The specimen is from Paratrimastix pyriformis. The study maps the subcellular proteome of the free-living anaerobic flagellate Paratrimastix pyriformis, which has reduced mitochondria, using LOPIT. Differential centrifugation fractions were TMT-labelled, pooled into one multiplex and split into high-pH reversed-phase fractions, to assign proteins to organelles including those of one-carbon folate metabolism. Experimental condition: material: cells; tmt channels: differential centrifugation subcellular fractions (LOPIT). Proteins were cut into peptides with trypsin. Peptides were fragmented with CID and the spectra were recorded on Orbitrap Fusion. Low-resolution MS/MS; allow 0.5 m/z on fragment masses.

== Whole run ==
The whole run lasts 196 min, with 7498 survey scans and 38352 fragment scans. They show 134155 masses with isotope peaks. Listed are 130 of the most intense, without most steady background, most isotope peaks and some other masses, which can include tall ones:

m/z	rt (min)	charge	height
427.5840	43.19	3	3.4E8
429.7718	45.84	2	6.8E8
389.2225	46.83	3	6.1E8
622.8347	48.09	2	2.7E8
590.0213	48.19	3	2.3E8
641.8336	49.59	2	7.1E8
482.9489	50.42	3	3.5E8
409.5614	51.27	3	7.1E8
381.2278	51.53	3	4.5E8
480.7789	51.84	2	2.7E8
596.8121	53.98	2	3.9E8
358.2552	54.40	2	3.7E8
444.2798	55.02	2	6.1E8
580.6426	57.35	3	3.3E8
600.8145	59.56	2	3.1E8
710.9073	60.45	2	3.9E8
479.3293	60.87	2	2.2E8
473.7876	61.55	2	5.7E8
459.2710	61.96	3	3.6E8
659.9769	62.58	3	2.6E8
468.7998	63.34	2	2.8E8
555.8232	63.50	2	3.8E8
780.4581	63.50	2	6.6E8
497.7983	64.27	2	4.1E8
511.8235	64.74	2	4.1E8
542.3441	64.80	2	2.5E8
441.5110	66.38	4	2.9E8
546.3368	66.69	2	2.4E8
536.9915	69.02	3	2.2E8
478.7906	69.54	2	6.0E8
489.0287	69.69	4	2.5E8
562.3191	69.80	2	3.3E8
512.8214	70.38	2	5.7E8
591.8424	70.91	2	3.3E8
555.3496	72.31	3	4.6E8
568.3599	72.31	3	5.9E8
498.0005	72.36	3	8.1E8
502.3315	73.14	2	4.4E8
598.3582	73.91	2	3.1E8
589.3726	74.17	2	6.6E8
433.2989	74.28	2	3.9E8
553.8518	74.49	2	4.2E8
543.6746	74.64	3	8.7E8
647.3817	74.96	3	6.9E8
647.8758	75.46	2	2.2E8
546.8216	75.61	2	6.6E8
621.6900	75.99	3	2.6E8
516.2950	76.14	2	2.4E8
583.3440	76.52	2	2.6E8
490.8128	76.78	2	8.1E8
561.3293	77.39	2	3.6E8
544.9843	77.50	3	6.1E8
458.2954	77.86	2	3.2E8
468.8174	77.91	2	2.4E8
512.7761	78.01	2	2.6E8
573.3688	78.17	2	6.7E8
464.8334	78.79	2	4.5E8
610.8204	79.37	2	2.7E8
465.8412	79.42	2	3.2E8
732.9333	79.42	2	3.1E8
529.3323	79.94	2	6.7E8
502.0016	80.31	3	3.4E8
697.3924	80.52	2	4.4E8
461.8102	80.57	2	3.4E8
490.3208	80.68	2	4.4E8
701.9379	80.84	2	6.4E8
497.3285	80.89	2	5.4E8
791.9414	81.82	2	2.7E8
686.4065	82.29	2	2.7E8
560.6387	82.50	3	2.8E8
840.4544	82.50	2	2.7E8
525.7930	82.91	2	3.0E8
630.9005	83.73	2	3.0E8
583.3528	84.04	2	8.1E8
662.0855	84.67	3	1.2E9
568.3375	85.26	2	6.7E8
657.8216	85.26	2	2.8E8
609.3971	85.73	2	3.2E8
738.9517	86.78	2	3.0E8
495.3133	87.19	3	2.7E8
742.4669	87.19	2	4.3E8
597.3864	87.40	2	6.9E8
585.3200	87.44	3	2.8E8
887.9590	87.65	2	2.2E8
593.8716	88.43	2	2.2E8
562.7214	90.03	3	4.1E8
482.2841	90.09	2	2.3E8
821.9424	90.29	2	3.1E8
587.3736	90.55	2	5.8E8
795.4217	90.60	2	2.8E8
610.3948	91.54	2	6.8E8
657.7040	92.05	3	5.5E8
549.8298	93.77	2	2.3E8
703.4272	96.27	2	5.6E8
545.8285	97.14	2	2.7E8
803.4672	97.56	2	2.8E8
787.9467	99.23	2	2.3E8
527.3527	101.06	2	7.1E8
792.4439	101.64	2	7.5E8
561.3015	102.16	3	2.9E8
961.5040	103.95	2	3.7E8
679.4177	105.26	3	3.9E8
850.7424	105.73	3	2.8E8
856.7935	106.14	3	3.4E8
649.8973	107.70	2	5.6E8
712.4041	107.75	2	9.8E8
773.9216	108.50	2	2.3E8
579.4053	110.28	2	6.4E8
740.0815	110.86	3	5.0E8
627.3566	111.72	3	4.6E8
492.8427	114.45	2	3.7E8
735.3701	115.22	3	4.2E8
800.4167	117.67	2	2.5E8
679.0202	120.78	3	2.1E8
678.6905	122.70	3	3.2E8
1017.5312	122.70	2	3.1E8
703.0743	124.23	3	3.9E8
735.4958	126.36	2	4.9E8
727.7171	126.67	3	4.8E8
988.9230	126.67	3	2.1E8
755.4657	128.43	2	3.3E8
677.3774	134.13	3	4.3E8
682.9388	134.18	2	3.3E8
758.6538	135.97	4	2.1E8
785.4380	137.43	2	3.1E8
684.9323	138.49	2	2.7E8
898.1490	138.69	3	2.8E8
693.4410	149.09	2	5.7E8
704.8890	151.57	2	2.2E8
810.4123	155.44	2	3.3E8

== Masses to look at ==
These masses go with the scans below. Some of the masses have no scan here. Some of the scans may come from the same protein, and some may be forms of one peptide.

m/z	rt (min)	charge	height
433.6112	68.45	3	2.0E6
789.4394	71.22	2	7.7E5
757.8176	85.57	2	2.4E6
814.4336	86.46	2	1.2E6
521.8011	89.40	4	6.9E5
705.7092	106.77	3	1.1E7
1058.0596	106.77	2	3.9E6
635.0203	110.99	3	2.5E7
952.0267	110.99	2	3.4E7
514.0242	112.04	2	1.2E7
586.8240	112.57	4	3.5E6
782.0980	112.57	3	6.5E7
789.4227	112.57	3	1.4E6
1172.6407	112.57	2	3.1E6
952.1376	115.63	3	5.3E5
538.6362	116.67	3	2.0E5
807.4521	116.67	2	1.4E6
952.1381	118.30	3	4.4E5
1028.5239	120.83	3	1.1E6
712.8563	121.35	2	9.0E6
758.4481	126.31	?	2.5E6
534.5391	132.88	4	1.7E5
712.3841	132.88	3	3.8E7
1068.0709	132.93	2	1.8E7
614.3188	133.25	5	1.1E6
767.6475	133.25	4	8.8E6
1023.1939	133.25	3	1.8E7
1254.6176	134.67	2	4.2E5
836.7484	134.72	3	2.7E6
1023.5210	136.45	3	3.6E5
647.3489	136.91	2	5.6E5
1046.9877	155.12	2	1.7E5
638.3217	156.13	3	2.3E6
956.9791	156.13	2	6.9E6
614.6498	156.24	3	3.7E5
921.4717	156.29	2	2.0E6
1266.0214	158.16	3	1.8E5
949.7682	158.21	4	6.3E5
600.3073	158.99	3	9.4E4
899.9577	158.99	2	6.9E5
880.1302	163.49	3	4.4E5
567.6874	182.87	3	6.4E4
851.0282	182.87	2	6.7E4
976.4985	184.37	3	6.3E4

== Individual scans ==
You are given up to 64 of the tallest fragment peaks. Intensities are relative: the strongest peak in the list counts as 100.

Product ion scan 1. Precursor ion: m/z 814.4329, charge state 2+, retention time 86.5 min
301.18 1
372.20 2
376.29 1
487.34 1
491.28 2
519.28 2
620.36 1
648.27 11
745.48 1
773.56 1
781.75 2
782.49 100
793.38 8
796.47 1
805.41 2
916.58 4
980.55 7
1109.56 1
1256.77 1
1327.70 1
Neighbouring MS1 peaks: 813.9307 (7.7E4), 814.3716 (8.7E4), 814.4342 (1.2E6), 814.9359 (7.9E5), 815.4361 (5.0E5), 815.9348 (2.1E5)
Peak labels:
b1: 301.18
y1: 376.29
b3: 519.28
b4: 648.27
b5: 745.48
prec-H2O^2+: 805.41
y7: 980.55
What it could be:
1) [+229.1629]-AAFEPASM[+15.9949]MAK[+229.1629]	uncertain
2) [+229.1629]-AAFEPASMM[+15.9949]AK[+229.1629]	uncertain
The site of the modification is ambiguous.

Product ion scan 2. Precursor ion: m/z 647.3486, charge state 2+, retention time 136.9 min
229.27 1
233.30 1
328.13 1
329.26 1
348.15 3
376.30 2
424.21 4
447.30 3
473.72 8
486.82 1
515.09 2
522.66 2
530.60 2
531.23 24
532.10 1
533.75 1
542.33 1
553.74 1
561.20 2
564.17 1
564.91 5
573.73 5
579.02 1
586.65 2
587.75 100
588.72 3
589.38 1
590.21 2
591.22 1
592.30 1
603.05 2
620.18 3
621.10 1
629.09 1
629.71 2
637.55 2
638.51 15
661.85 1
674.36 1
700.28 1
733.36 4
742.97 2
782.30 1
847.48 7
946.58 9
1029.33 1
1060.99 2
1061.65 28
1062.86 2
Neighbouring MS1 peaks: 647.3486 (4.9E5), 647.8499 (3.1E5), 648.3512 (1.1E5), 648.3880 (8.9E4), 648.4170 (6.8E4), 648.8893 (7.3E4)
Peak labels:
y3: 348.15
y4: 447.30
b3-H2O: 531.23
b3-H2O isotope: 532.10
b4: 620.18
b4 isotope: 621.10
prec-H2O^2+: 638.51
b5: 733.36
b6: 847.48
b7: 946.58
b8: 1061.65
What it could be:
1) [+229.1629]-FDGALNVDIT	secure

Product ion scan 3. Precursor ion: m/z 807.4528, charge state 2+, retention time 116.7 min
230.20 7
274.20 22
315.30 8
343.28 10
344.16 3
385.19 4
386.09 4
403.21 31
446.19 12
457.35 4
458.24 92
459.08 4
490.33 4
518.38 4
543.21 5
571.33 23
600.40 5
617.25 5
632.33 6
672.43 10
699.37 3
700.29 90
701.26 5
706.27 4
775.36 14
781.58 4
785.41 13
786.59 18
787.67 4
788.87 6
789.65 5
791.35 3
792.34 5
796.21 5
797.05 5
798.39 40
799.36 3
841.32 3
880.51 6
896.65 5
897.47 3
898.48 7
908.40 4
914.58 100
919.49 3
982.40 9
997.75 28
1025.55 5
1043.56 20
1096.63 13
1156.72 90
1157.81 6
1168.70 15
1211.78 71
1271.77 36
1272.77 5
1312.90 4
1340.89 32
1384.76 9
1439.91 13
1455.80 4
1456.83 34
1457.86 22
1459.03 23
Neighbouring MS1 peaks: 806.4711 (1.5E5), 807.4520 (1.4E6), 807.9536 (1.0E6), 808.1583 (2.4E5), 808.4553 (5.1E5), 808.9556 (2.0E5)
Peak labels:
y2: 274.20
a1: 315.30
b1: 343.28
y3-H2O: 385.19
y3-NH3: 386.09
y3: 403.21
b2: 458.24
b2 isotope: 459.08
y4: 518.38
b3: 571.33
y5-NH3: 600.40
y5: 617.25
a4: 672.43
y6-NH3: 699.37
b4: 700.29
b4 isotope: 701.26
prec-H2O^2+: 798.39
b6-H2O: 880.51
y8-H2O: 896.65
b6: 898.48
y8: 914.58
b7: 997.75
y9-H2O: 1025.55
y9: 1043.56
b8: 1096.63
y10: 1156.72
y10 isotope: 1157.81
b9: 1211.78
y11: 1271.77
y11 isotope: 1272.77
b10: 1340.89
b11: 1439.91
What it could be:
1) [+229.1629]-LDLEPTVVDEVR	secure

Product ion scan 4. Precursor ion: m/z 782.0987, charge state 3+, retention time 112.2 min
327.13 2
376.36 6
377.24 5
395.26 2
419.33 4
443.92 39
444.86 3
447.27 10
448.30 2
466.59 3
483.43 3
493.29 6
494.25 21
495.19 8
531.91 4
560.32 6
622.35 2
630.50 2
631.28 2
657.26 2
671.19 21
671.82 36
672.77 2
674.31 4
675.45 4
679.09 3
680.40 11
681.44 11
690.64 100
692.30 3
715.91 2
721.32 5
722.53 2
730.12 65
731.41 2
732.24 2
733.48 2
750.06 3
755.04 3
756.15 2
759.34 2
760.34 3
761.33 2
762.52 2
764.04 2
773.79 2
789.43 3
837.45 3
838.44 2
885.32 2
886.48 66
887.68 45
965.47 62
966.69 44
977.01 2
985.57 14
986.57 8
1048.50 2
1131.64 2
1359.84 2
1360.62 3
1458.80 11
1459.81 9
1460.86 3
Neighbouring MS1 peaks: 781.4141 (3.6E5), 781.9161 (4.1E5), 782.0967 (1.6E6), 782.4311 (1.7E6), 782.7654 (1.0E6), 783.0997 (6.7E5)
Peak labels:
y1: 376.36
y6^2+: 395.26
y7^2+: 443.92
y2: 447.27
y2 isotope: 448.30
y8^2+: 493.29
b10-H2O^2+: 671.82
b4: 674.31
b10^2+: 680.40
y12^2+: 690.64
b11^2+: 730.12
y6: 789.43
b5: 837.45
b5 isotope: 838.44
y7: 886.48
b6: 965.47
y8: 985.57
y8 isotope: 986.57
b11: 1458.80
b11 isotope: 1459.81
What it could be:
1) [+229.1629]-C[+57.0215]GINYQPPTVVPGGDLAK[+229.1629]	secure

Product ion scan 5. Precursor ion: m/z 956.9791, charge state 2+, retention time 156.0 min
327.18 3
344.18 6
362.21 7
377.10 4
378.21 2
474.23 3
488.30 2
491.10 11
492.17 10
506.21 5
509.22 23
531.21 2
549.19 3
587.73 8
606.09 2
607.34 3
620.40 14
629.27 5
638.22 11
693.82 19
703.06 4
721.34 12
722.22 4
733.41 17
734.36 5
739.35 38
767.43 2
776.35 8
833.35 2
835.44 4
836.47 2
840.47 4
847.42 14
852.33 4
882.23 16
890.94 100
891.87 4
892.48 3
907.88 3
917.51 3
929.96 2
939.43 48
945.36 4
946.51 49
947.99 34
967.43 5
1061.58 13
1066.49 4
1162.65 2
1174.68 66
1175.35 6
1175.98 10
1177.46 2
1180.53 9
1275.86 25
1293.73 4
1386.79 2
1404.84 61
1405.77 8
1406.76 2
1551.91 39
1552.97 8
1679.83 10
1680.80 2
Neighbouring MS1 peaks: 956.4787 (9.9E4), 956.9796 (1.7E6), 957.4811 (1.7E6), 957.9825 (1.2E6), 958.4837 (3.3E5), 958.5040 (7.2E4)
Against scan 2, the neutral mass is about 619.26 Da heavier. The peaks in common include scan 2's b4, b5, b6, b7 and b8. Moved by the same mass: scan 2's y3 to 967.43 (y8 here), y4 to 1066.49 (y9 here).
Peak labels:
y3-H2O: 344.18
y3: 362.21
b1: 377.10
b2-H2O: 474.23
y4: 509.22
b3-H2O: 531.21
b3: 549.19
b4: 620.40
y5: 638.22
y6-H2O: 721.34
b5: 733.41
b5 isotope: 734.36
y6: 739.35
y7-NH3: 835.44
y7-NH3 isotope: 836.47
b6: 847.42
y7: 852.33
b7: 946.51
prec-H2O^2+: 947.99
y8: 967.43
b8: 1061.58
y9: 1066.49
b9: 1174.68
y10: 1180.53
b10: 1275.86
y11: 1293.73
b11-H2O: 1386.79
b11: 1404.84
b11 isotope: 1405.77
b12: 1551.91
b12 isotope: 1552.97
b13: 1679.83
b13 isotope: 1680.80
What it could be:
1) [+229.1629]-FDGALNVDITEFQTN	secure

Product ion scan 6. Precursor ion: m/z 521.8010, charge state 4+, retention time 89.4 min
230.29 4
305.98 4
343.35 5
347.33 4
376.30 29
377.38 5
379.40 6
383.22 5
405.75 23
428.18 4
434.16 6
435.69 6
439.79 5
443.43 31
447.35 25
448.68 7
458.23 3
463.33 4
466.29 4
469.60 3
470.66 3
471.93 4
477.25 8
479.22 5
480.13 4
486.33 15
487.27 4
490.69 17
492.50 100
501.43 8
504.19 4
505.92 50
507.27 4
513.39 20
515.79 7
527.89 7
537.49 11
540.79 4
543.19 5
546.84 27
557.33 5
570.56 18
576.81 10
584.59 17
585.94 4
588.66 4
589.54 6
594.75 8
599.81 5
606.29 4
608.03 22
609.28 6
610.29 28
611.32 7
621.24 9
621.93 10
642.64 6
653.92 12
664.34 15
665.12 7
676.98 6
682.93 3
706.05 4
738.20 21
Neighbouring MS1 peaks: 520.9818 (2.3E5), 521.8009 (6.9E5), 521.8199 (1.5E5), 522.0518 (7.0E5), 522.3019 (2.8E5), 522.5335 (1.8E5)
Peak labels:
b1: 343.35
y1: 376.30
y1 isotope: 377.38
b6^3+: 405.75
b7^3+: 443.43
y2: 447.35
b2: 458.23
b8^3+: 492.50
b9^3+: 546.84
b10^3+: 570.56
b6^2+: 608.03
y3: 610.29
y3 isotope: 611.32
b7^2+: 664.34
b8^2+: 738.20
What it could be:
1) [+229.1629]-IDHK[+229.1629]FDLM[+15.9949]YAK[+229.1629]	secure

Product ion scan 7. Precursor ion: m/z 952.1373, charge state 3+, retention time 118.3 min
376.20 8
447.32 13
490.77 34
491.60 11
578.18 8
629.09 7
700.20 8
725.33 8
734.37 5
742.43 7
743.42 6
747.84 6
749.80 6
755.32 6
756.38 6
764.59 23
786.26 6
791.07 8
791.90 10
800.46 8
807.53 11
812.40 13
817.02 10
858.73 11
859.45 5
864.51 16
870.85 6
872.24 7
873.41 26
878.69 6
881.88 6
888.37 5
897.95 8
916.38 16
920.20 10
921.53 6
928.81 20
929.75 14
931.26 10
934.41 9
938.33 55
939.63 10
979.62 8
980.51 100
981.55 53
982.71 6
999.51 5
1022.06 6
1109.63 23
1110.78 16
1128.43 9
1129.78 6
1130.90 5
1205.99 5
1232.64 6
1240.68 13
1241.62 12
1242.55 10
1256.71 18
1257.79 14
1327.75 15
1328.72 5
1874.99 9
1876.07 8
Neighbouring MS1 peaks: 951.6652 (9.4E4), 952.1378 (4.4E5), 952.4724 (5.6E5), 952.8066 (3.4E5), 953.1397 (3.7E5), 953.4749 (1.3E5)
Peak labels:
y1: 376.20
y2: 447.32
y7^2+: 490.77
y9^2+: 629.09
y11^2+: 700.20
b6-NH3 or y4: 725.33
b6: 742.43
y12-H2O^2+: 747.84
b14-H2O^2+: 755.32
b14^2+: 764.59
b15-H2O^2+: 791.07
y13^2+: 807.53
y5 or b7-NH3: 812.40
b16^2+: 873.41
y15^2+ or y23^3+: 928.81
b17^2+: 938.33
y7: 980.51
y7 isotope: 981.55
b9: 999.51
b19^2+: 1022.06
y8: 1109.63
y8 isotope: 1110.78
b10: 1128.43
y9: 1256.71
y9 isotope: 1257.79
y10: 1327.75
y10 isotope: 1328.72
b17: 1874.99
b17 isotope: 1876.07
What it could be:
1) AYHEQLSVAEITNAAFEPASM[+15.9949]MAK[+229.1629]	favoured
2) AYHEQLSVAEITNAAFEPASMM[+15.9949]AK[+229.1629]	outside chance
The site of the modification is ambiguous.

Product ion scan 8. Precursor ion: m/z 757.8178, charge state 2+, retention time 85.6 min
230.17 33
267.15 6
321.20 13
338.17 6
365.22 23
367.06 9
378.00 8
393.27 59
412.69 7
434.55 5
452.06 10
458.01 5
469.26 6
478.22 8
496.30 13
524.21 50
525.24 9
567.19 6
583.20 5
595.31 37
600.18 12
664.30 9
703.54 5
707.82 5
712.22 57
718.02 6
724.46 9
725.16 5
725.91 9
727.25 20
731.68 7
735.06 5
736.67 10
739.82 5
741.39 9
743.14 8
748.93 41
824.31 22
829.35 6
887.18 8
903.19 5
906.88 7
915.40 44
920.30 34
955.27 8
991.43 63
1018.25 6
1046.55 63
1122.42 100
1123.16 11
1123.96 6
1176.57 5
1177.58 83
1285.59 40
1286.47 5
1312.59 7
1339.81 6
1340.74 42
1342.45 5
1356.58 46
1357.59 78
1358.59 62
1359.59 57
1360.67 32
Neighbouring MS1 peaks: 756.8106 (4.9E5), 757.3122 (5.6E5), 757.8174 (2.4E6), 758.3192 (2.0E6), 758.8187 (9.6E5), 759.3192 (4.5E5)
Peak labels:
y2-NH3: 321.20
y2: 338.17
a1: 365.22
b1: 393.27
y3: 469.26
a2 or y7^2+: 496.30
b2: 524.21
b2 isotope: 525.24
a3: 567.19
y4-NH3: 583.20
b3: 595.31
y4: 600.18
prec-H2O^2+: 748.93
y6-NH3: 903.19
b5: 915.40
y6: 920.30
y7: 991.43
b6: 1046.55
y8: 1122.42
b7: 1177.58
a8: 1312.59
b8: 1340.74
What it could be:
1) [+229.1629]-YMAC[+57.0215]C[+57.0215]MMYR	secure

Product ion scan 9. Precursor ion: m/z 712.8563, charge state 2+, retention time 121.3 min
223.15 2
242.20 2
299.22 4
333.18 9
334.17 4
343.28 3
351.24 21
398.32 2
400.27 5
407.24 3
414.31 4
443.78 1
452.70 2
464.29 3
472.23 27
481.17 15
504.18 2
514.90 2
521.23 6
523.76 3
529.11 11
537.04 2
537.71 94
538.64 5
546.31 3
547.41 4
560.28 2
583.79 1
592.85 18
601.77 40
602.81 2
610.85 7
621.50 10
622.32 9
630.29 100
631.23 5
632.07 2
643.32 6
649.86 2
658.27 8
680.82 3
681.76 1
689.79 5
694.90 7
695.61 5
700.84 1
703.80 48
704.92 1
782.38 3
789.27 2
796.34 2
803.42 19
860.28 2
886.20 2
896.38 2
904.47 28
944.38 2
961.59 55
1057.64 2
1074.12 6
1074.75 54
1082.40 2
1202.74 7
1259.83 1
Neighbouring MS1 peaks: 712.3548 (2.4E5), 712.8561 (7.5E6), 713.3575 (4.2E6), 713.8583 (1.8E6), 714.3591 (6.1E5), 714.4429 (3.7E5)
Peak labels:
y2: 223.15
y3-H2O: 333.18
b1: 343.28
y3: 351.24
b2: 414.31
y4: 464.29
y5: 521.23
b3: 529.11
b4: 643.32
prec-H2O^2+: 703.80
y7: 782.38
b5: 803.42
y8: 896.38
b6: 904.47
b7: 961.59
b8: 1074.75
y10: 1082.40
b9: 1202.74
What it could be:
1) [+229.1629]-LADNC[+57.0215]TGLQGF	secure

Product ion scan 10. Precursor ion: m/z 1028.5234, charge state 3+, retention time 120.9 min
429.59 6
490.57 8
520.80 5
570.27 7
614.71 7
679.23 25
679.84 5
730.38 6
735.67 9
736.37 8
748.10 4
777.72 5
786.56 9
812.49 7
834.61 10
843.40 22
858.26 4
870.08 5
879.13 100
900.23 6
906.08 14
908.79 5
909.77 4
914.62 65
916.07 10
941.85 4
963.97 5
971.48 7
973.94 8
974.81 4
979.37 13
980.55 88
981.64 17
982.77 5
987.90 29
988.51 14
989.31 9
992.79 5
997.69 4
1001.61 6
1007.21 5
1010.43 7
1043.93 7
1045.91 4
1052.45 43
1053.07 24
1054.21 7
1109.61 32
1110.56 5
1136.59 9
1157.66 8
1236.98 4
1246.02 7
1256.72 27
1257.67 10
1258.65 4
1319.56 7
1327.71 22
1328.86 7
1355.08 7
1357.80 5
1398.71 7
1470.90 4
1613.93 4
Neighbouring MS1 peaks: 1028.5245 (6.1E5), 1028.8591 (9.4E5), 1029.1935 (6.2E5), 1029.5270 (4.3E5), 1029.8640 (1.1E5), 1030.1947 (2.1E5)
Peak labels:
b10^2+: 679.23
b4: 730.38
b11^2+: 736.37
b12^2+: 786.56
y5: 812.49
b13-H2O^2+: 834.61
b13^2+: 843.40
b14-H2O^2+: 870.08
b14^2+: 879.13
b15^2+: 914.62
y16^2+: 963.97
b6: 971.48
y7: 980.55
y7 isotope: 981.64
b16^2+: 987.90
b17^2+: 1052.45
y8: 1109.61
y8 isotope: 1110.56
b19^2+: 1136.59
b8: 1157.66
y9: 1256.72
y9 isotope: 1257.67
y10: 1327.71
y10 isotope: 1328.86
b10: 1357.80
y11: 1398.71
b11: 1470.90
y13: 1613.93
What it could be:
1) [+229.1629]-AYHEQLSVAEITNAAFEPASMM[+15.9949]AK[+229.1629]	uncertain
2) [+229.1629]-AYHEQLSVAEITNAAFEPASM[+15.9949]MAK[+229.1629]	uncertain
The site of the modification is ambiguous.

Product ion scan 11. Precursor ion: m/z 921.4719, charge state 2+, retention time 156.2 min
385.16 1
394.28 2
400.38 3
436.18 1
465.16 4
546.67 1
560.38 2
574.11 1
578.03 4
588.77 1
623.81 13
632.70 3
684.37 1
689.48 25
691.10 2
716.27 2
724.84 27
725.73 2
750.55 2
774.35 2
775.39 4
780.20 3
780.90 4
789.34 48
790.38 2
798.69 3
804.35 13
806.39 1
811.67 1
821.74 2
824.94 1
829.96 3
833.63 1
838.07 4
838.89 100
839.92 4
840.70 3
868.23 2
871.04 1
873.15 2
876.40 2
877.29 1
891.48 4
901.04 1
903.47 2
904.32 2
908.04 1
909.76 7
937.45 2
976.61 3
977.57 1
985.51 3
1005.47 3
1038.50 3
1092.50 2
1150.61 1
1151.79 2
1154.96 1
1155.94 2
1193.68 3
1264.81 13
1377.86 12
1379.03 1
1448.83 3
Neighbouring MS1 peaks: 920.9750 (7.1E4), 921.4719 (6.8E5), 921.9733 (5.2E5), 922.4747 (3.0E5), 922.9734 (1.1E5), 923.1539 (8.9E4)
Peak labels:
b2: 400.38
y4: 465.16
b5: 804.35
b6: 891.48
b7: 1005.47
y10: 1038.50
b8: 1092.50
b9: 1193.68
b10: 1264.81
b11: 1377.86
b11 isotope: 1379.03
b12: 1448.83
What it could be:
1) [+229.1629]-AVC[+57.0215]MISNSTAIAEVF	secure

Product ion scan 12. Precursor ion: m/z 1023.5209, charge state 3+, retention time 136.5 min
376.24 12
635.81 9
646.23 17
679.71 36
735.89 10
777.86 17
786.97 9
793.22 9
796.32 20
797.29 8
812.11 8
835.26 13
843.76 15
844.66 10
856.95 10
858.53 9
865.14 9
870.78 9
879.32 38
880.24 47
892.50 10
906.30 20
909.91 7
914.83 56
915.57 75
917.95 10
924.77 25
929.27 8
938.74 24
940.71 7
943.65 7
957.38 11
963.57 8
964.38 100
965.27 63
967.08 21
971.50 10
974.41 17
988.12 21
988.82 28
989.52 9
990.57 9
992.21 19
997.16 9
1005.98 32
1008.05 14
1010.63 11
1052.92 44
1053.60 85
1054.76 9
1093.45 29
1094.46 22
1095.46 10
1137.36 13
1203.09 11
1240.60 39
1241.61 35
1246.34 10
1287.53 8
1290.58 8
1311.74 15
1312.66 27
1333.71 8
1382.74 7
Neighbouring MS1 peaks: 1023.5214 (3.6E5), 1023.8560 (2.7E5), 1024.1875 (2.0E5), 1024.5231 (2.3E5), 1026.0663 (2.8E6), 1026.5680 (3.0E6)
Peak labels:
y1: 376.24
b10^2+: 679.71
b11^2+: 735.89
y5: 796.32
y5 isotope: 797.29
b13^2+: 843.76
b5: 858.53
b14^2+: 879.32
b15^2+: 914.83
y7: 964.38
y7 isotope: 965.27
b6: 971.50
b16^2+: 988.82
y17^2+: 1005.98
b17^2+: 1052.92
y8: 1093.45
y8 isotope: 1094.46
b19^2+: 1137.36
y9: 1240.60
y9 isotope: 1241.61
b21^2+: 1246.34
b22^2+ or y10: 1311.74
y11: 1382.74
What it could be:
1) [+229.1629]-AYHEQLSVAEITN[+0.9840]AAFEPASMMAK[+229.1629]	uncertain
2) [+229.1629]-AYHEQ[+0.9840]LSVAEITNAAFEPASMMAK[+229.1629]	outside chance
The site of the modification is ambiguous.

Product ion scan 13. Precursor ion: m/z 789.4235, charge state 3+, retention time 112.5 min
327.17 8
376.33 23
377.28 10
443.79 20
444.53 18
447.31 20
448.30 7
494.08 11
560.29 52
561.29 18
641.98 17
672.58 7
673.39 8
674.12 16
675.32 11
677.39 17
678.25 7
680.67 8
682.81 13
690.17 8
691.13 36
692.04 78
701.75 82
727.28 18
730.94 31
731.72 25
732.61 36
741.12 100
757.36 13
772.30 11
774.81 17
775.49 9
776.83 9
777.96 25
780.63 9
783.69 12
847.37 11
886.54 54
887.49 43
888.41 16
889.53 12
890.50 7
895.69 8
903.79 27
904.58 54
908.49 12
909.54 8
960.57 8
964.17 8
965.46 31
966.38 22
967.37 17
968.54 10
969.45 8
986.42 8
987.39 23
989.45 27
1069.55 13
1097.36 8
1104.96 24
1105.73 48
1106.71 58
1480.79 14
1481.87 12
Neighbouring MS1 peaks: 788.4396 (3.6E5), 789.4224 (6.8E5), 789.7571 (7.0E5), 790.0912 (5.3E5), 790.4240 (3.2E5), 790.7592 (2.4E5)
Peak labels: none
What it could be: no reliable match

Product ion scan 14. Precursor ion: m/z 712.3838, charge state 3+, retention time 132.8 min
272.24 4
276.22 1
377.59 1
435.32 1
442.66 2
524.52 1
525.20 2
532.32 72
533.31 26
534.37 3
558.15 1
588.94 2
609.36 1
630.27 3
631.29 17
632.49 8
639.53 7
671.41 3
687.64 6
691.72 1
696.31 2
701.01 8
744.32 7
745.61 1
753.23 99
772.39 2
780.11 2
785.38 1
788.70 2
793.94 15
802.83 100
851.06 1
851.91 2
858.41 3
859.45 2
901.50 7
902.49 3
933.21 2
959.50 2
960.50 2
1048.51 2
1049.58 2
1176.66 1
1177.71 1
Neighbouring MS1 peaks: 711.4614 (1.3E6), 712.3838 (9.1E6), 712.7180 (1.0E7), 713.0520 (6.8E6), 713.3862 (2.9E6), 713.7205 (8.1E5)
Peak labels:
y2: 272.24
y4: 532.32
y4 isotope: 533.31
b9-H2O^2+: 630.27
y5: 631.29
b9^2+: 639.53
b4: 671.41
b10^2+: 696.31
b11^2+: 753.23
b12^2+: 802.83
y7: 858.41
y7 isotope: 859.45
b6: 901.50
b6 isotope: 902.49
y8: 959.50
What it could be:
1) [+229.1629]-NVDITEFQTNLVPYPR	secure

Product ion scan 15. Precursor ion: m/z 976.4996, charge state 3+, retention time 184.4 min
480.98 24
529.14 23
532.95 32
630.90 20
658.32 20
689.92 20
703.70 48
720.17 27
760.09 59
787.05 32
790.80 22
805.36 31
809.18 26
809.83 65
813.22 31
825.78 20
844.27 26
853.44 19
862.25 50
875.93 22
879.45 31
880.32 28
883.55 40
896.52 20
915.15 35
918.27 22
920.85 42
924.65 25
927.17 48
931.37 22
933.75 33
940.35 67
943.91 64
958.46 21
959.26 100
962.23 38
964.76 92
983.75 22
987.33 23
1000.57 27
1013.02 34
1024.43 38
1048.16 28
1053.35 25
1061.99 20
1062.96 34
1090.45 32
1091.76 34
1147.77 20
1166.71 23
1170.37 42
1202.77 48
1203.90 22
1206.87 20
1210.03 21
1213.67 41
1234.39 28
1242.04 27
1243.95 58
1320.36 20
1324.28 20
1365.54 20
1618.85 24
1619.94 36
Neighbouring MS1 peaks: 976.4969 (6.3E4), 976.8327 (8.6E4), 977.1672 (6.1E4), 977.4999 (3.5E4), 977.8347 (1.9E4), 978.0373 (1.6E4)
Peak labels:
b3: 529.14
y10: 805.36
y11: 862.25
b14^2+: 883.55
b15^2+: 940.35
b18^2+: 1061.99
b19^2+: 1090.45
b9: 1202.77
b9 isotope: 1203.90
b23^2+: 1242.04
b13: 1618.85
What it could be:
1) [+229.1629]-LADNC[+57.0215]TGLQGFLVFNSVGGGTGSGLGSL	probable

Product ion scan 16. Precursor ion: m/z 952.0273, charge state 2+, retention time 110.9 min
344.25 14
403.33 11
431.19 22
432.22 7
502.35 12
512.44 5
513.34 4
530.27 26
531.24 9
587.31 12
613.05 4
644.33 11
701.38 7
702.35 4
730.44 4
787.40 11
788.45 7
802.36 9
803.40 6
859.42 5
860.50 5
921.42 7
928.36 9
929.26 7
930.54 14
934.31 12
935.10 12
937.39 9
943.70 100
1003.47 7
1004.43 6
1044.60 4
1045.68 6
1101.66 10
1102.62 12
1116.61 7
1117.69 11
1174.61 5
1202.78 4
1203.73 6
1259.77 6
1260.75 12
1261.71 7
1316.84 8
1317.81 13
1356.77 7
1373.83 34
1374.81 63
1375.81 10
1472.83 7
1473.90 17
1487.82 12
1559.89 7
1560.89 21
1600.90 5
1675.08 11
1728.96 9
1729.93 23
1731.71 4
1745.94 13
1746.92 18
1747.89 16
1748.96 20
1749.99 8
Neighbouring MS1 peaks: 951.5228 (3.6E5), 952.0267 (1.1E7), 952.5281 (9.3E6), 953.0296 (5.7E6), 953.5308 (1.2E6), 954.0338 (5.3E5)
Peak labels:
b1: 344.25
a2: 403.33
b2: 431.19
b2 isotope: 432.22
a3: 502.35
y4 or b3: 530.27
b4: 587.31
b5: 644.33
b6: 701.38
b6 isotope: 702.35
y6: 730.44
y7: 787.40
y7 isotope: 788.45
b7: 802.36
b8: 859.42
b9-H2O: 928.36
b10: 1003.47
y10: 1044.60
y11: 1101.66
b11: 1116.61
y12: 1202.78
y13: 1259.77
b13: 1260.75
b13 isotope: 1261.71
y14: 1316.84
y15: 1373.83
y16: 1472.83
y17: 1559.89
b17: 1728.96
What it could be:
1) [+229.1629]-NSVGGGTGSGLGSLLLER	secure

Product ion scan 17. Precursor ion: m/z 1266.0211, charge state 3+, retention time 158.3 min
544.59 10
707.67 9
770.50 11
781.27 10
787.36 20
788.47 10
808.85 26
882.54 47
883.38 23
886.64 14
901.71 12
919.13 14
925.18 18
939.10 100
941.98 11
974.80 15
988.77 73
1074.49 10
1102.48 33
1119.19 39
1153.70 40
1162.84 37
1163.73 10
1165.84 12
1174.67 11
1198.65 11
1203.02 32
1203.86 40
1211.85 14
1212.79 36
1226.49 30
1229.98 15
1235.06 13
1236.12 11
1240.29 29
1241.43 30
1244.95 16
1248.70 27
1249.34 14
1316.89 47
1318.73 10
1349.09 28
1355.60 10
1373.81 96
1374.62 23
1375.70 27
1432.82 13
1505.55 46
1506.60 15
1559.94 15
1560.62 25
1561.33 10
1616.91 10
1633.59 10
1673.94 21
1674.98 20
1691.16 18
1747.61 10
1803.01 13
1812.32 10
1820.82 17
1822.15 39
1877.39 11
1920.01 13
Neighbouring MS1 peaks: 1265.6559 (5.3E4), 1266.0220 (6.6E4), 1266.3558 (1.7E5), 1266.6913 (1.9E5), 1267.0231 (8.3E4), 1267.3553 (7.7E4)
Against scan 16, this peptide measures about 1893.00 Da heavier. Shared peaks include that scan's y7, y12, y14 and y15.
Peak labels:
y7-NH3: 770.50
y7: 787.36
y7 isotope: 788.47
b12^2+: 882.54
b4: 886.64
b13^2+: 939.10
b14^2+: 988.77
y23^2+ or b16^2+: 1119.19
b17-H2O^2+: 1153.70
b17^2+: 1162.84
y12: 1203.02
y14: 1316.89
b8 or y27^2+: 1318.73
y15: 1373.81
y15 isotope: 1374.62
b26^2+: 1505.55
y17 or b10: 1559.94
b11: 1616.91
y18: 1673.94
y18 isotope: 1674.98
y20: 1920.01
What it could be:
1) [+229.1629]-K[+229.1629]LADNC[+57.0215]TGLQGFLVFNSVGGGTGSGLGSLLLER	probable

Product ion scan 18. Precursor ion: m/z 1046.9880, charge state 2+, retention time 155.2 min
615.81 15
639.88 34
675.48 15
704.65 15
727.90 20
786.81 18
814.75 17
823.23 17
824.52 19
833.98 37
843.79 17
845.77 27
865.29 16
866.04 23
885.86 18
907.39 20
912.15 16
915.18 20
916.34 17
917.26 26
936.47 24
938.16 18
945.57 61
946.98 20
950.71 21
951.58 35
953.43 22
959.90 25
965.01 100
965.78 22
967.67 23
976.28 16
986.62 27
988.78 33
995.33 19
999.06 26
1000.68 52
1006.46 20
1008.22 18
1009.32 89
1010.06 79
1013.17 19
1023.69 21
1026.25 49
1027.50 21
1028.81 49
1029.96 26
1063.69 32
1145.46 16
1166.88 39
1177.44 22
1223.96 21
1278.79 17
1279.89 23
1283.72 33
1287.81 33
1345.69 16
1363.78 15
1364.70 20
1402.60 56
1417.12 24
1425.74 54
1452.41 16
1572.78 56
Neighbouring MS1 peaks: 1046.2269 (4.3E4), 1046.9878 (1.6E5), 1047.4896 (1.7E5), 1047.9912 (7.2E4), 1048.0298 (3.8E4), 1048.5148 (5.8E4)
Peak labels:
b9: 1063.69
y11 or b10: 1177.44
b11: 1278.79
y13-H2O: 1345.69
y13: 1363.78
b12: 1425.74
b13: 1572.78
What it could be:
1) [+229.1629]-TIGGGDDAFNTFFSETGAG	probable

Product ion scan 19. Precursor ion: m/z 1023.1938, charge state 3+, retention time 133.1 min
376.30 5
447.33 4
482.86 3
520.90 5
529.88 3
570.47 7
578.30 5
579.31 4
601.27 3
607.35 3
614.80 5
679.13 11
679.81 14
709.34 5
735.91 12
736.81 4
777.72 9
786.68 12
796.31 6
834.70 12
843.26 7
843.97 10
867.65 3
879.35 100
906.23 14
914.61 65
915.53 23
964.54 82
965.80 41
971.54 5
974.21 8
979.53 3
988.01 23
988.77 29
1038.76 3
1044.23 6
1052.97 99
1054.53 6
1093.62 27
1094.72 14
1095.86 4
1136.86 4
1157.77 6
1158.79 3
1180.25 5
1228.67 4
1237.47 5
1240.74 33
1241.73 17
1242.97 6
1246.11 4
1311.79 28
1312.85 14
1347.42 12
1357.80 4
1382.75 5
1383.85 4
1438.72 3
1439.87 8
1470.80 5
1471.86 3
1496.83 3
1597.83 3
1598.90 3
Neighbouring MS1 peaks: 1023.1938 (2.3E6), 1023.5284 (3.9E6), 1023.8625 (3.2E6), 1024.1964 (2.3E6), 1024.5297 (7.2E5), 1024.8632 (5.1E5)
Peak labels:
y1: 376.30
y2: 447.33
y7^2+: 482.86
b7^2+: 529.88
y3: 578.30
b3: 601.27
b10^2+: 679.81
y4: 709.34
b11^2+: 735.91
b12-H2O^2+: 777.72
b12^2+: 786.68
y5: 796.31
b13-H2O^2+: 834.70
y6: 867.65
b14^2+: 879.35
b15^2+: 914.61
y7: 964.54
b6: 971.54
b16^2+: 988.01
b17^2+: 1052.97
y8: 1093.62
y8 isotope: 1094.72
b19^2+: 1136.86
b8: 1157.77
b8 isotope: 1158.79
b20^2+: 1180.25
b9: 1228.67
y9: 1240.74
y9 isotope: 1241.73
y10: 1311.79
y10 isotope: 1312.85
b10: 1357.80
y11: 1382.75
y11 isotope: 1383.85
b11: 1470.80
b11 isotope: 1471.86
y12: 1496.83
y13: 1597.83
y13 isotope: 1598.90
What it could be:
1) [+229.1629]-AYHEQLSVAEITNAAFEPASMMAK[+229.1629]	secure

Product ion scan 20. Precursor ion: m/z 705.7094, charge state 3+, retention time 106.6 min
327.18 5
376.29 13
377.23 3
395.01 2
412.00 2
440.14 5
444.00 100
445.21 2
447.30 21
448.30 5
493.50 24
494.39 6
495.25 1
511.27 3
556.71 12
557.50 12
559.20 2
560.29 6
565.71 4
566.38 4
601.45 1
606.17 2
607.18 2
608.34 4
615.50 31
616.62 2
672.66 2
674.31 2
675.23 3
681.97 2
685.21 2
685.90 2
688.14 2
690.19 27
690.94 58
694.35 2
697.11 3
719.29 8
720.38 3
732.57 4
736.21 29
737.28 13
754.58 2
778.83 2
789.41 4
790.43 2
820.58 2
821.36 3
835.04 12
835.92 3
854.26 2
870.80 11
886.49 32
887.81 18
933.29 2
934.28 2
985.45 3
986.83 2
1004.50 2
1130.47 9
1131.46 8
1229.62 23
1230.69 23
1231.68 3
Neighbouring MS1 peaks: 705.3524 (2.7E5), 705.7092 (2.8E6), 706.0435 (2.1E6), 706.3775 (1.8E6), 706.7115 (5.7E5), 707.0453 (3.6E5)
Compared with scan 4, this peptide measures about 229.17 Da lighter. Shared peaks include scan 4's y1, y2, y6, y7, y7^2+, y8, y8^2+ and y12^2+. Moved by the same mass, divided by the ion's charge: scan 4's b5 to 608.34, b6 to 736.21, b10^2+ to 565.71, b11 to 1229.62, b11^2+ to 615.50.
Peak labels:
y1: 376.29
y1 isotope: 377.23
y7^2+: 444.00
y2: 447.30
y2 isotope: 448.30
y8^2+: 493.50
b10-H2O^2+: 556.71
y3: 560.29
b10^2+: 565.71
b5: 608.34
b11^2+: 615.50
y12^2+: 690.19
b6-NH3: 719.29
b6-NH3 isotope: 720.38
y5: 732.57
b6: 736.21
b6 isotope: 737.28
y13^2+: 754.58
y6: 789.41
y6 isotope: 790.43
b16^2+: 835.04
b17^2+: 870.80
y7: 886.49
y8: 985.45
b10: 1130.47
b10 isotope: 1131.46
b11: 1229.62
What it could be:
1) C[+57.0215]GINYQPPTVVPGGDLAK[+229.1629]	secure

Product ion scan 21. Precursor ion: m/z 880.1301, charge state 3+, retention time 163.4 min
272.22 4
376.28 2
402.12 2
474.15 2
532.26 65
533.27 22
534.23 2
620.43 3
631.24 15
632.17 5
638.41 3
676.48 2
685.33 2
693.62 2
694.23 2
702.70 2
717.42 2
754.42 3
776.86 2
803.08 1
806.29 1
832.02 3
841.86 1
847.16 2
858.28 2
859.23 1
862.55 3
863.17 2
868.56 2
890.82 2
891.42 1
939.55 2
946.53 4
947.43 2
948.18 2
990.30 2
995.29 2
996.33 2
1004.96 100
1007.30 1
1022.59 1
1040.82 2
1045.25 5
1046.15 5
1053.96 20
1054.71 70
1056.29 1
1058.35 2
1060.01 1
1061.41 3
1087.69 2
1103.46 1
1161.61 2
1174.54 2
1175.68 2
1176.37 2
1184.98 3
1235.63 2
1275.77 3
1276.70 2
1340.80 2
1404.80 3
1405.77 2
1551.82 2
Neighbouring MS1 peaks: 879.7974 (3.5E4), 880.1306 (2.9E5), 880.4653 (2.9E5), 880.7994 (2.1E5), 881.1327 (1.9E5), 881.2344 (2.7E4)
Compared with scan 14, the neutral mass is about 503.24 Da heavier. The peaks in common include scan 14's y2, y4 and y5. Moved by the same mass, divided by the ion's charge: that scan's b4 to 1174.54 (b9 here), b6 to 1404.80 (b11 here), b11^2+ to 1004.96 (b16^2+ here), b12^2+ to 1053.96 (b17^2+ here).
Peak labels:
y2: 272.22
y4: 532.26
y4 isotope: 533.27
b4: 620.43
y5: 631.24
y5 isotope: 632.17
b10^2+: 638.41
b7: 946.53
b7 isotope: 947.43
b16^2+: 1004.96
b17-H2O^2+: 1045.25
b17^2+: 1053.96
b8: 1061.41
b9: 1174.54
b9 isotope: 1175.68
b10: 1275.77
b10 isotope: 1276.70
b11: 1404.80
b11 isotope: 1405.77
b12: 1551.82
What it could be:
1) [+229.1629]-FDGALNVDITEFQTNLVPYPR	secure

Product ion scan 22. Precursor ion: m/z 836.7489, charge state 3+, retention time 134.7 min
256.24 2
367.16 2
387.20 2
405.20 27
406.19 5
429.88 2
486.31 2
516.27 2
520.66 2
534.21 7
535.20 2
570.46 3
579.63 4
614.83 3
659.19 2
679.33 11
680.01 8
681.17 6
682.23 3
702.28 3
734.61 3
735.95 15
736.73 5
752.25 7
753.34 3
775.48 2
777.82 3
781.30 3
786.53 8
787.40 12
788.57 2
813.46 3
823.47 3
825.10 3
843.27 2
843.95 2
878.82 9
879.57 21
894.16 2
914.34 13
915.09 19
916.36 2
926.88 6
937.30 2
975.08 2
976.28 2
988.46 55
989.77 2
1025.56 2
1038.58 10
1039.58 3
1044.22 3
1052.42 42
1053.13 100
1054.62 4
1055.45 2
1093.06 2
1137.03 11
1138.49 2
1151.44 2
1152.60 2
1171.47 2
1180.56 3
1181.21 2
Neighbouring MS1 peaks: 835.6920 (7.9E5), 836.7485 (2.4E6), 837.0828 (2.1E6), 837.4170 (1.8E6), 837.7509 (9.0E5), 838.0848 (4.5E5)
Relative to scan 19, the neutral mass is about 559.33 Da lighter. Shared peaks include scan 19's b10^2+, b11^2+, b12^2+, b15^2+, b16^2+ and b19^2+. Moved by the same mass: scan 19's y7 to 405.20 (y4 here), y8 to 534.21 (y5 here), y10 to 752.25 (y7 here), y11 to 823.47 (y8 here), y12 to 937.30 (y9 here).
Peak labels:
y4-H2O: 387.20
y4: 405.20
y4 isotope: 406.19
b6^2+: 486.31
y5: 534.21
y5 isotope: 535.20
b9^2+: 614.83
b10^2+: 679.33
b11^2+: 735.95
y7: 752.25
y7 isotope: 753.34
b12^2+: 786.53
y8: 823.47
b14^2+: 878.82
b15^2+: 914.34
y9: 937.30
b16^2+: 988.46
y10: 1038.58
y10 isotope: 1039.58
b17^2+: 1052.42
b19^2+: 1137.03
What it could be:
1) [+229.1629]-AYHEQLSVAEITNAAFEPASM	secure

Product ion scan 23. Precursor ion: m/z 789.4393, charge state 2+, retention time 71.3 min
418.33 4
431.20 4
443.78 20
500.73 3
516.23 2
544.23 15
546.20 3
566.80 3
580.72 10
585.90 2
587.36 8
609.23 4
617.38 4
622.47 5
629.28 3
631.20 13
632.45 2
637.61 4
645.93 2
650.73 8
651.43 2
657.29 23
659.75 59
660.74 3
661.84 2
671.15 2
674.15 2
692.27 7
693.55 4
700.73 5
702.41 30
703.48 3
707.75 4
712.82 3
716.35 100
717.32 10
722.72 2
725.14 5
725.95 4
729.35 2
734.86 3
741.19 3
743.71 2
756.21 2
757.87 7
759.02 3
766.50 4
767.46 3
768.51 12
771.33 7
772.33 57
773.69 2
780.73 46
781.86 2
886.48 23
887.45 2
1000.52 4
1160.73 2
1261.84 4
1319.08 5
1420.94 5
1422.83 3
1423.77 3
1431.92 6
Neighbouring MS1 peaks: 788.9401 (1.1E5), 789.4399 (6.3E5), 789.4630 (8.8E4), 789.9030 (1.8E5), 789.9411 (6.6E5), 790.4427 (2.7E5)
Peak labels:
y4: 418.33
b6^2+: 580.72
b1: 587.36
b7^2+: 631.20
b8^2+: 659.75
y6: 692.27
b9^2+: 716.35
prec-H2O^2+: 780.73
b4: 886.48
b4 isotope: 887.45
b5: 1000.52
b6: 1160.73
b7: 1261.84
b9: 1431.92
What it could be:
1) [+229.1629]-K[+229.1629]LADNC[+57.0215]TGLQ	secure

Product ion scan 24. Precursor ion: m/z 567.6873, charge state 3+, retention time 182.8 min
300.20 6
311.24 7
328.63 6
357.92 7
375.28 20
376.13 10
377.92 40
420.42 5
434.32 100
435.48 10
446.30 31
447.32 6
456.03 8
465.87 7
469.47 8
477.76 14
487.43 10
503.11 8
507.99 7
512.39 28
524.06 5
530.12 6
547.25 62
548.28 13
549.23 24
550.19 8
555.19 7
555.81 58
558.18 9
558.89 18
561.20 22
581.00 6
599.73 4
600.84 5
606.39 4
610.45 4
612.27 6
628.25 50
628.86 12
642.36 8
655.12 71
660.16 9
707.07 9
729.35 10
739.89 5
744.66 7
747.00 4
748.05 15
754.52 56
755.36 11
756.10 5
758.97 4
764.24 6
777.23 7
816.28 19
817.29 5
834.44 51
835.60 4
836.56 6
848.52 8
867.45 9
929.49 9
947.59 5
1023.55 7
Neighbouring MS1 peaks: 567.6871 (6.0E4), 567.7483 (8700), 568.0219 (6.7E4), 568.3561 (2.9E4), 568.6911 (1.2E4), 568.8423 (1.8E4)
Peak labels:
y3: 375.28
b5^2+: 377.92
b6^2+: 434.32
y4: 446.30
y4 isotope: 447.32
b7^2+: 477.76
b8-H2O^2+: 512.39
y5: 547.25
y5 isotope: 548.28
b10^2+: 628.25
y6-H2O: 642.36
b11-H2O^2+: 655.12
b5: 754.52
b5 isotope: 755.36
y8: 834.44
y8 isotope: 835.60
b6: 867.45
y9: 947.59
What it could be:
1) [+229.1629]-LIAQVISSLTASLR	secure

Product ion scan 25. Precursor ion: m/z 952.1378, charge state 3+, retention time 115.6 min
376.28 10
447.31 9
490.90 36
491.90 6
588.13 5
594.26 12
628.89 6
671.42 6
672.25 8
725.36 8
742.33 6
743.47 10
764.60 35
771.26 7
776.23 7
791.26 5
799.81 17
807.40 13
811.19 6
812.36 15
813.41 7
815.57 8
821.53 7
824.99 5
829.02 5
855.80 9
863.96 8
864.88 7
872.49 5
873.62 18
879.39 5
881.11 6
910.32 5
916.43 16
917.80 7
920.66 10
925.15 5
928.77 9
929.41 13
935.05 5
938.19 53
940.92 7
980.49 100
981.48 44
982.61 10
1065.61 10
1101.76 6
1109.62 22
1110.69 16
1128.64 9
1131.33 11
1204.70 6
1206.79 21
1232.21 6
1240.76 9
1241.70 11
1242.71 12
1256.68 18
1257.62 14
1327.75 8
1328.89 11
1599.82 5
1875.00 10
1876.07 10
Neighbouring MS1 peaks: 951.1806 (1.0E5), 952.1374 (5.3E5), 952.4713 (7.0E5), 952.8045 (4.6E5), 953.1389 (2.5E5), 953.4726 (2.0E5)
Peak labels:
y1: 376.28
y2: 447.31
y7^2+: 490.90
y3: 594.26
y9^2+: 628.89
b12^2+: 672.25
b6: 742.33
b14^2+: 764.60
b15^2+: 799.81
y13^2+: 807.40
y5: 812.36
y5 isotope: 813.41
y14^2+: 863.96
b16^2+: 873.62
b8-H2O: 910.32
y15^2+ or y23^3+: 928.77
b17-NH3^2+ or b17-H2O^2+: 929.41
b17^2+: 938.19
y7: 980.49
y7 isotope: 981.48
b20^2+: 1065.61
y8: 1109.62
y8 isotope: 1110.69
b10: 1128.64
b21^2+: 1131.33
b22^2+: 1204.70
b11: 1241.70
y9: 1256.68
y9 isotope: 1257.62
y10: 1327.75
b17: 1875.00
b17 isotope: 1876.07
What it could be:
1) AYHEQLSVAEITNAAFEPASMM[+15.9949]AK[+229.1629]	probable
2) AYHEQLSVAEITNAAFEPASM[+15.9949]MAK[+229.1629]	outside chance
The site of the modification is ambiguous.

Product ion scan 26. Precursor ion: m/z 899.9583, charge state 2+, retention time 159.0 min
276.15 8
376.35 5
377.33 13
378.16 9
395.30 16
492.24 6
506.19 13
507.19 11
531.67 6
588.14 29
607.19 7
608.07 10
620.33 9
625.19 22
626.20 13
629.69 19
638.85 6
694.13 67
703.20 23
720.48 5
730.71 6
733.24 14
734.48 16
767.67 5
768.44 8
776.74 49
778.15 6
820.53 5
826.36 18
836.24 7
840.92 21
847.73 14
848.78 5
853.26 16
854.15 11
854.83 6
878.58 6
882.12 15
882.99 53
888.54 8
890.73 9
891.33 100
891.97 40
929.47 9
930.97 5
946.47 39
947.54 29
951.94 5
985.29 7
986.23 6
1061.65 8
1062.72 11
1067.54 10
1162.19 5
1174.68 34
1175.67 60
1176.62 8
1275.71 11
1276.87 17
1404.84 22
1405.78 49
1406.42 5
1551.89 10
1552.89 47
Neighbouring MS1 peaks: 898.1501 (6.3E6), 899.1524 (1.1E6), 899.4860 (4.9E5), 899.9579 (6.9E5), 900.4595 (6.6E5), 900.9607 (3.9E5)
Compared with scan 5, this peptide measures about 114.04 Da lighter. The peaks in common include that scan's b5, b6, b7, b8, b9, b10, b11 and b12. Moved by the same mass: scan 5's y4 to 395.30 (y3 here), y6 to 625.19 (y5 here), y8 to 853.26 (y7 here).
Peak labels:
b1: 377.33
y3: 395.30
b2: 492.24
y4-H2O: 506.19
y5-H2O: 607.19
b4: 620.33
y5: 625.19
y6-H2O: 720.48
b5: 733.24
y7-NH3: 836.24
b6: 847.73
b6 isotope: 848.78
y7: 853.26
prec-H2O^2+: 891.33
b7-NH3: 929.47
b7: 946.47
b7 isotope: 947.54
b8: 1061.65
b9: 1174.68
b10: 1275.71
b11: 1404.84
b12: 1551.89
What it could be:
1) [+229.1629]-FDGALNVDITEFQT	secure

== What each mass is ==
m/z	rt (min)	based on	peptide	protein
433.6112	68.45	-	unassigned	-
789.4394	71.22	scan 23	[+229.1629]-K[+229.1629]LADNC[+57.0215]TGLQ	Tubulin alpha chain (A0ABQ8UMB2)
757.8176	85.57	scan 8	[+229.1629]-YMAC[+57.0215]C[+57.0215]MMYR	Tubulin alpha chain (A0ABQ8UMB2)
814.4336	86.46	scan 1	[+229.1629]-AAFEPASM[+15.9949]MAK[+229.1629] (site uncertain)	Tubulin alpha chain (A0ABQ8UMB2)
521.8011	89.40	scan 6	[+229.1629]-IDHK[+229.1629]FDLM[+15.9949]YAK[+229.1629]	Tubulin alpha chain (A0ABQ8UMB2)
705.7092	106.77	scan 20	C[+57.0215]GINYQPPTVVPGGDLAK[+229.1629]	Tubulin alpha chain (A0ABQ8UMB2)
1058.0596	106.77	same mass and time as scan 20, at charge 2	C[+57.0215]GINYQPPTVVPGGDLAK[+229.1629]	Tubulin alpha chain (A0ABQ8UMB2)
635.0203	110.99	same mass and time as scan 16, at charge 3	[+229.1629]-NSVGGGTGSGLGSLLLER	Tubulin alpha chain (A0ABQ8UMB2)
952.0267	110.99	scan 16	[+229.1629]-NSVGGGTGSGLGSLLLER	Tubulin alpha chain (A0ABQ8UMB2)
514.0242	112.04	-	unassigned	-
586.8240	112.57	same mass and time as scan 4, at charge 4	[+229.1629]-C[+57.0215]GINYQPPTVVPGGDLAK[+229.1629]	Tubulin alpha chain (A0ABQ8UMB2)
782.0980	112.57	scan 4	[+229.1629]-C[+57.0215]GINYQPPTVVPGGDLAK[+229.1629]	Tubulin alpha chain (A0ABQ8UMB2)
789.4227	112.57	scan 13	unassigned	-
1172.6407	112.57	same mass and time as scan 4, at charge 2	[+229.1629]-C[+57.0215]GINYQPPTVVPGGDLAK[+229.1629]	Tubulin alpha chain (A0ABQ8UMB2)
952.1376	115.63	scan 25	AYHEQLSVAEITNAAFEPASMM[+15.9949]AK[+229.1629] (site uncertain)	Tubulin alpha chain (A0ABQ8UMB2)
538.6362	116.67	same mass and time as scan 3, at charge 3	[+229.1629]-LDLEPTVVDEVR	Tubulin alpha chain (A0ABQ8UMB2)
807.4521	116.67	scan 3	[+229.1629]-LDLEPTVVDEVR	Tubulin alpha chain (A0ABQ8UMB2)
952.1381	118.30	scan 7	AYHEQLSVAEITNAAFEPASM[+15.9949]MAK[+229.1629] (site uncertain)	Tubulin alpha chain (A0ABQ8UMB2)
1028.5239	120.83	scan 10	[+229.1629]-AYHEQLSVAEITNAAFEPASMM[+15.9949]AK[+229.1629] (site uncertain)	Tubulin alpha chain (A0ABQ8UMB2)
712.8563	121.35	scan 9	[+229.1629]-LADNC[+57.0215]TGLQGF	Tubulin alpha chain (A0ABQ8UMB2)
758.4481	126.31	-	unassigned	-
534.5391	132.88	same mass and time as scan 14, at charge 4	[+229.1629]-NVDITEFQTNLVPYPR	Tubulin alpha chain (A0ABQ8UMB2)
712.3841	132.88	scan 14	[+229.1629]-NVDITEFQTNLVPYPR	Tubulin alpha chain (A0ABQ8UMB2)
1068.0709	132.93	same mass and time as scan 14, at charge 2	[+229.1629]-NVDITEFQTNLVPYPR	Tubulin alpha chain (A0ABQ8UMB2)
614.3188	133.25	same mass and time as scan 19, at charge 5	[+229.1629]-AYHEQLSVAEITNAAFEPASMMAK[+229.1629]	Tubulin alpha chain (A0ABQ8UMB2)
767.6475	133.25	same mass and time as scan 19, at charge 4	[+229.1629]-AYHEQLSVAEITNAAFEPASMMAK[+229.1629]	Tubulin alpha chain (A0ABQ8UMB2)
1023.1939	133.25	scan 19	[+229.1629]-AYHEQLSVAEITNAAFEPASMMAK[+229.1629]	Tubulin alpha chain (A0ABQ8UMB2)
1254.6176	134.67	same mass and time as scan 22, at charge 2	[+229.1629]-AYHEQLSVAEITNAAFEPASM	Tubulin alpha chain (A0ABQ8UMB2)
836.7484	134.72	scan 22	[+229.1629]-AYHEQLSVAEITNAAFEPASM	Tubulin alpha chain (A0ABQ8UMB2)
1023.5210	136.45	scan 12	[+229.1629]-AYHEQLSVAEITN[+0.9840]AAFEPASMMAK[+229.1629] (uncertain)	Tubulin alpha chain (A0ABQ8UMB2), if the peptide is right
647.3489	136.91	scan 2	[+229.1629]-FDGALNVDIT	Tubulin alpha chain (A0ABQ8UMB2)
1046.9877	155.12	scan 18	[+229.1629]-TIGGGDDAFNTFFSETGAG	Tubulin alpha chain (A0ABQ8UMB2)
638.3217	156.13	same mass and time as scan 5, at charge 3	[+229.1629]-FDGALNVDITEFQTN	Tubulin alpha chain (A0ABQ8UMB2)
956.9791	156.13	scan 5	[+229.1629]-FDGALNVDITEFQTN	Tubulin alpha chain (A0ABQ8UMB2)
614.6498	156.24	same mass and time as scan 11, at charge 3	[+229.1629]-AVC[+57.0215]MISNSTAIAEVF	Tubulin alpha chain (A0ABQ8UMB2)
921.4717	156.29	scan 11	[+229.1629]-AVC[+57.0215]MISNSTAIAEVF	Tubulin alpha chain (A0ABQ8UMB2)
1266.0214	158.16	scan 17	[+229.1629]-K[+229.1629]LADNC[+57.0215]TGLQGFLVFNSVGGGTGSGLGSLLLER	Tubulin alpha chain (A0ABQ8UMB2)
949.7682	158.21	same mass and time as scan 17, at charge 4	[+229.1629]-K[+229.1629]LADNC[+57.0215]TGLQGFLVFNSVGGGTGSGLGSLLLER	Tubulin alpha chain (A0ABQ8UMB2)
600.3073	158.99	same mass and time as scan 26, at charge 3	[+229.1629]-FDGALNVDITEFQT	Tubulin alpha chain (A0ABQ8UMB2)
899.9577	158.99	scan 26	[+229.1629]-FDGALNVDITEFQT	Tubulin alpha chain (A0ABQ8UMB2)
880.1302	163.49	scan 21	[+229.1629]-FDGALNVDITEFQTNLVPYPR	Tubulin alpha chain (A0ABQ8UMB2)
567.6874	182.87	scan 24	[+229.1629]-LIAQVISSLTASLR	Tubulin alpha chain (A0ABQ8UMB2)
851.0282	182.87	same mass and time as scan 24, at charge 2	[+229.1629]-LIAQVISSLTASLR	Tubulin alpha chain (A0ABQ8UMB2)
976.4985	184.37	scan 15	[+229.1629]-LADNC[+57.0215]TGLQGFLVFNSVGGGTGSGLGSL	Tubulin alpha chain (A0ABQ8UMB2)

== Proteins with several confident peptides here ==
- Scans 1, 2, 3, 4, 5, 6, 7, 8, 9, 10, 11, 14, 15, 16, 17, 18, 19, 20, 21, 22, 23, 24, 25 and 26: 20 peptides of Tubulin alpha chain (PAPYR_3322, A0ABQ8UMB2). These scans cover residues 41-59, 68-79, 124-156, 230-264, 281-304, 312-320, 353-370, 374-388 and 391-401 of its 458 residues. Scan 12 may belong here too.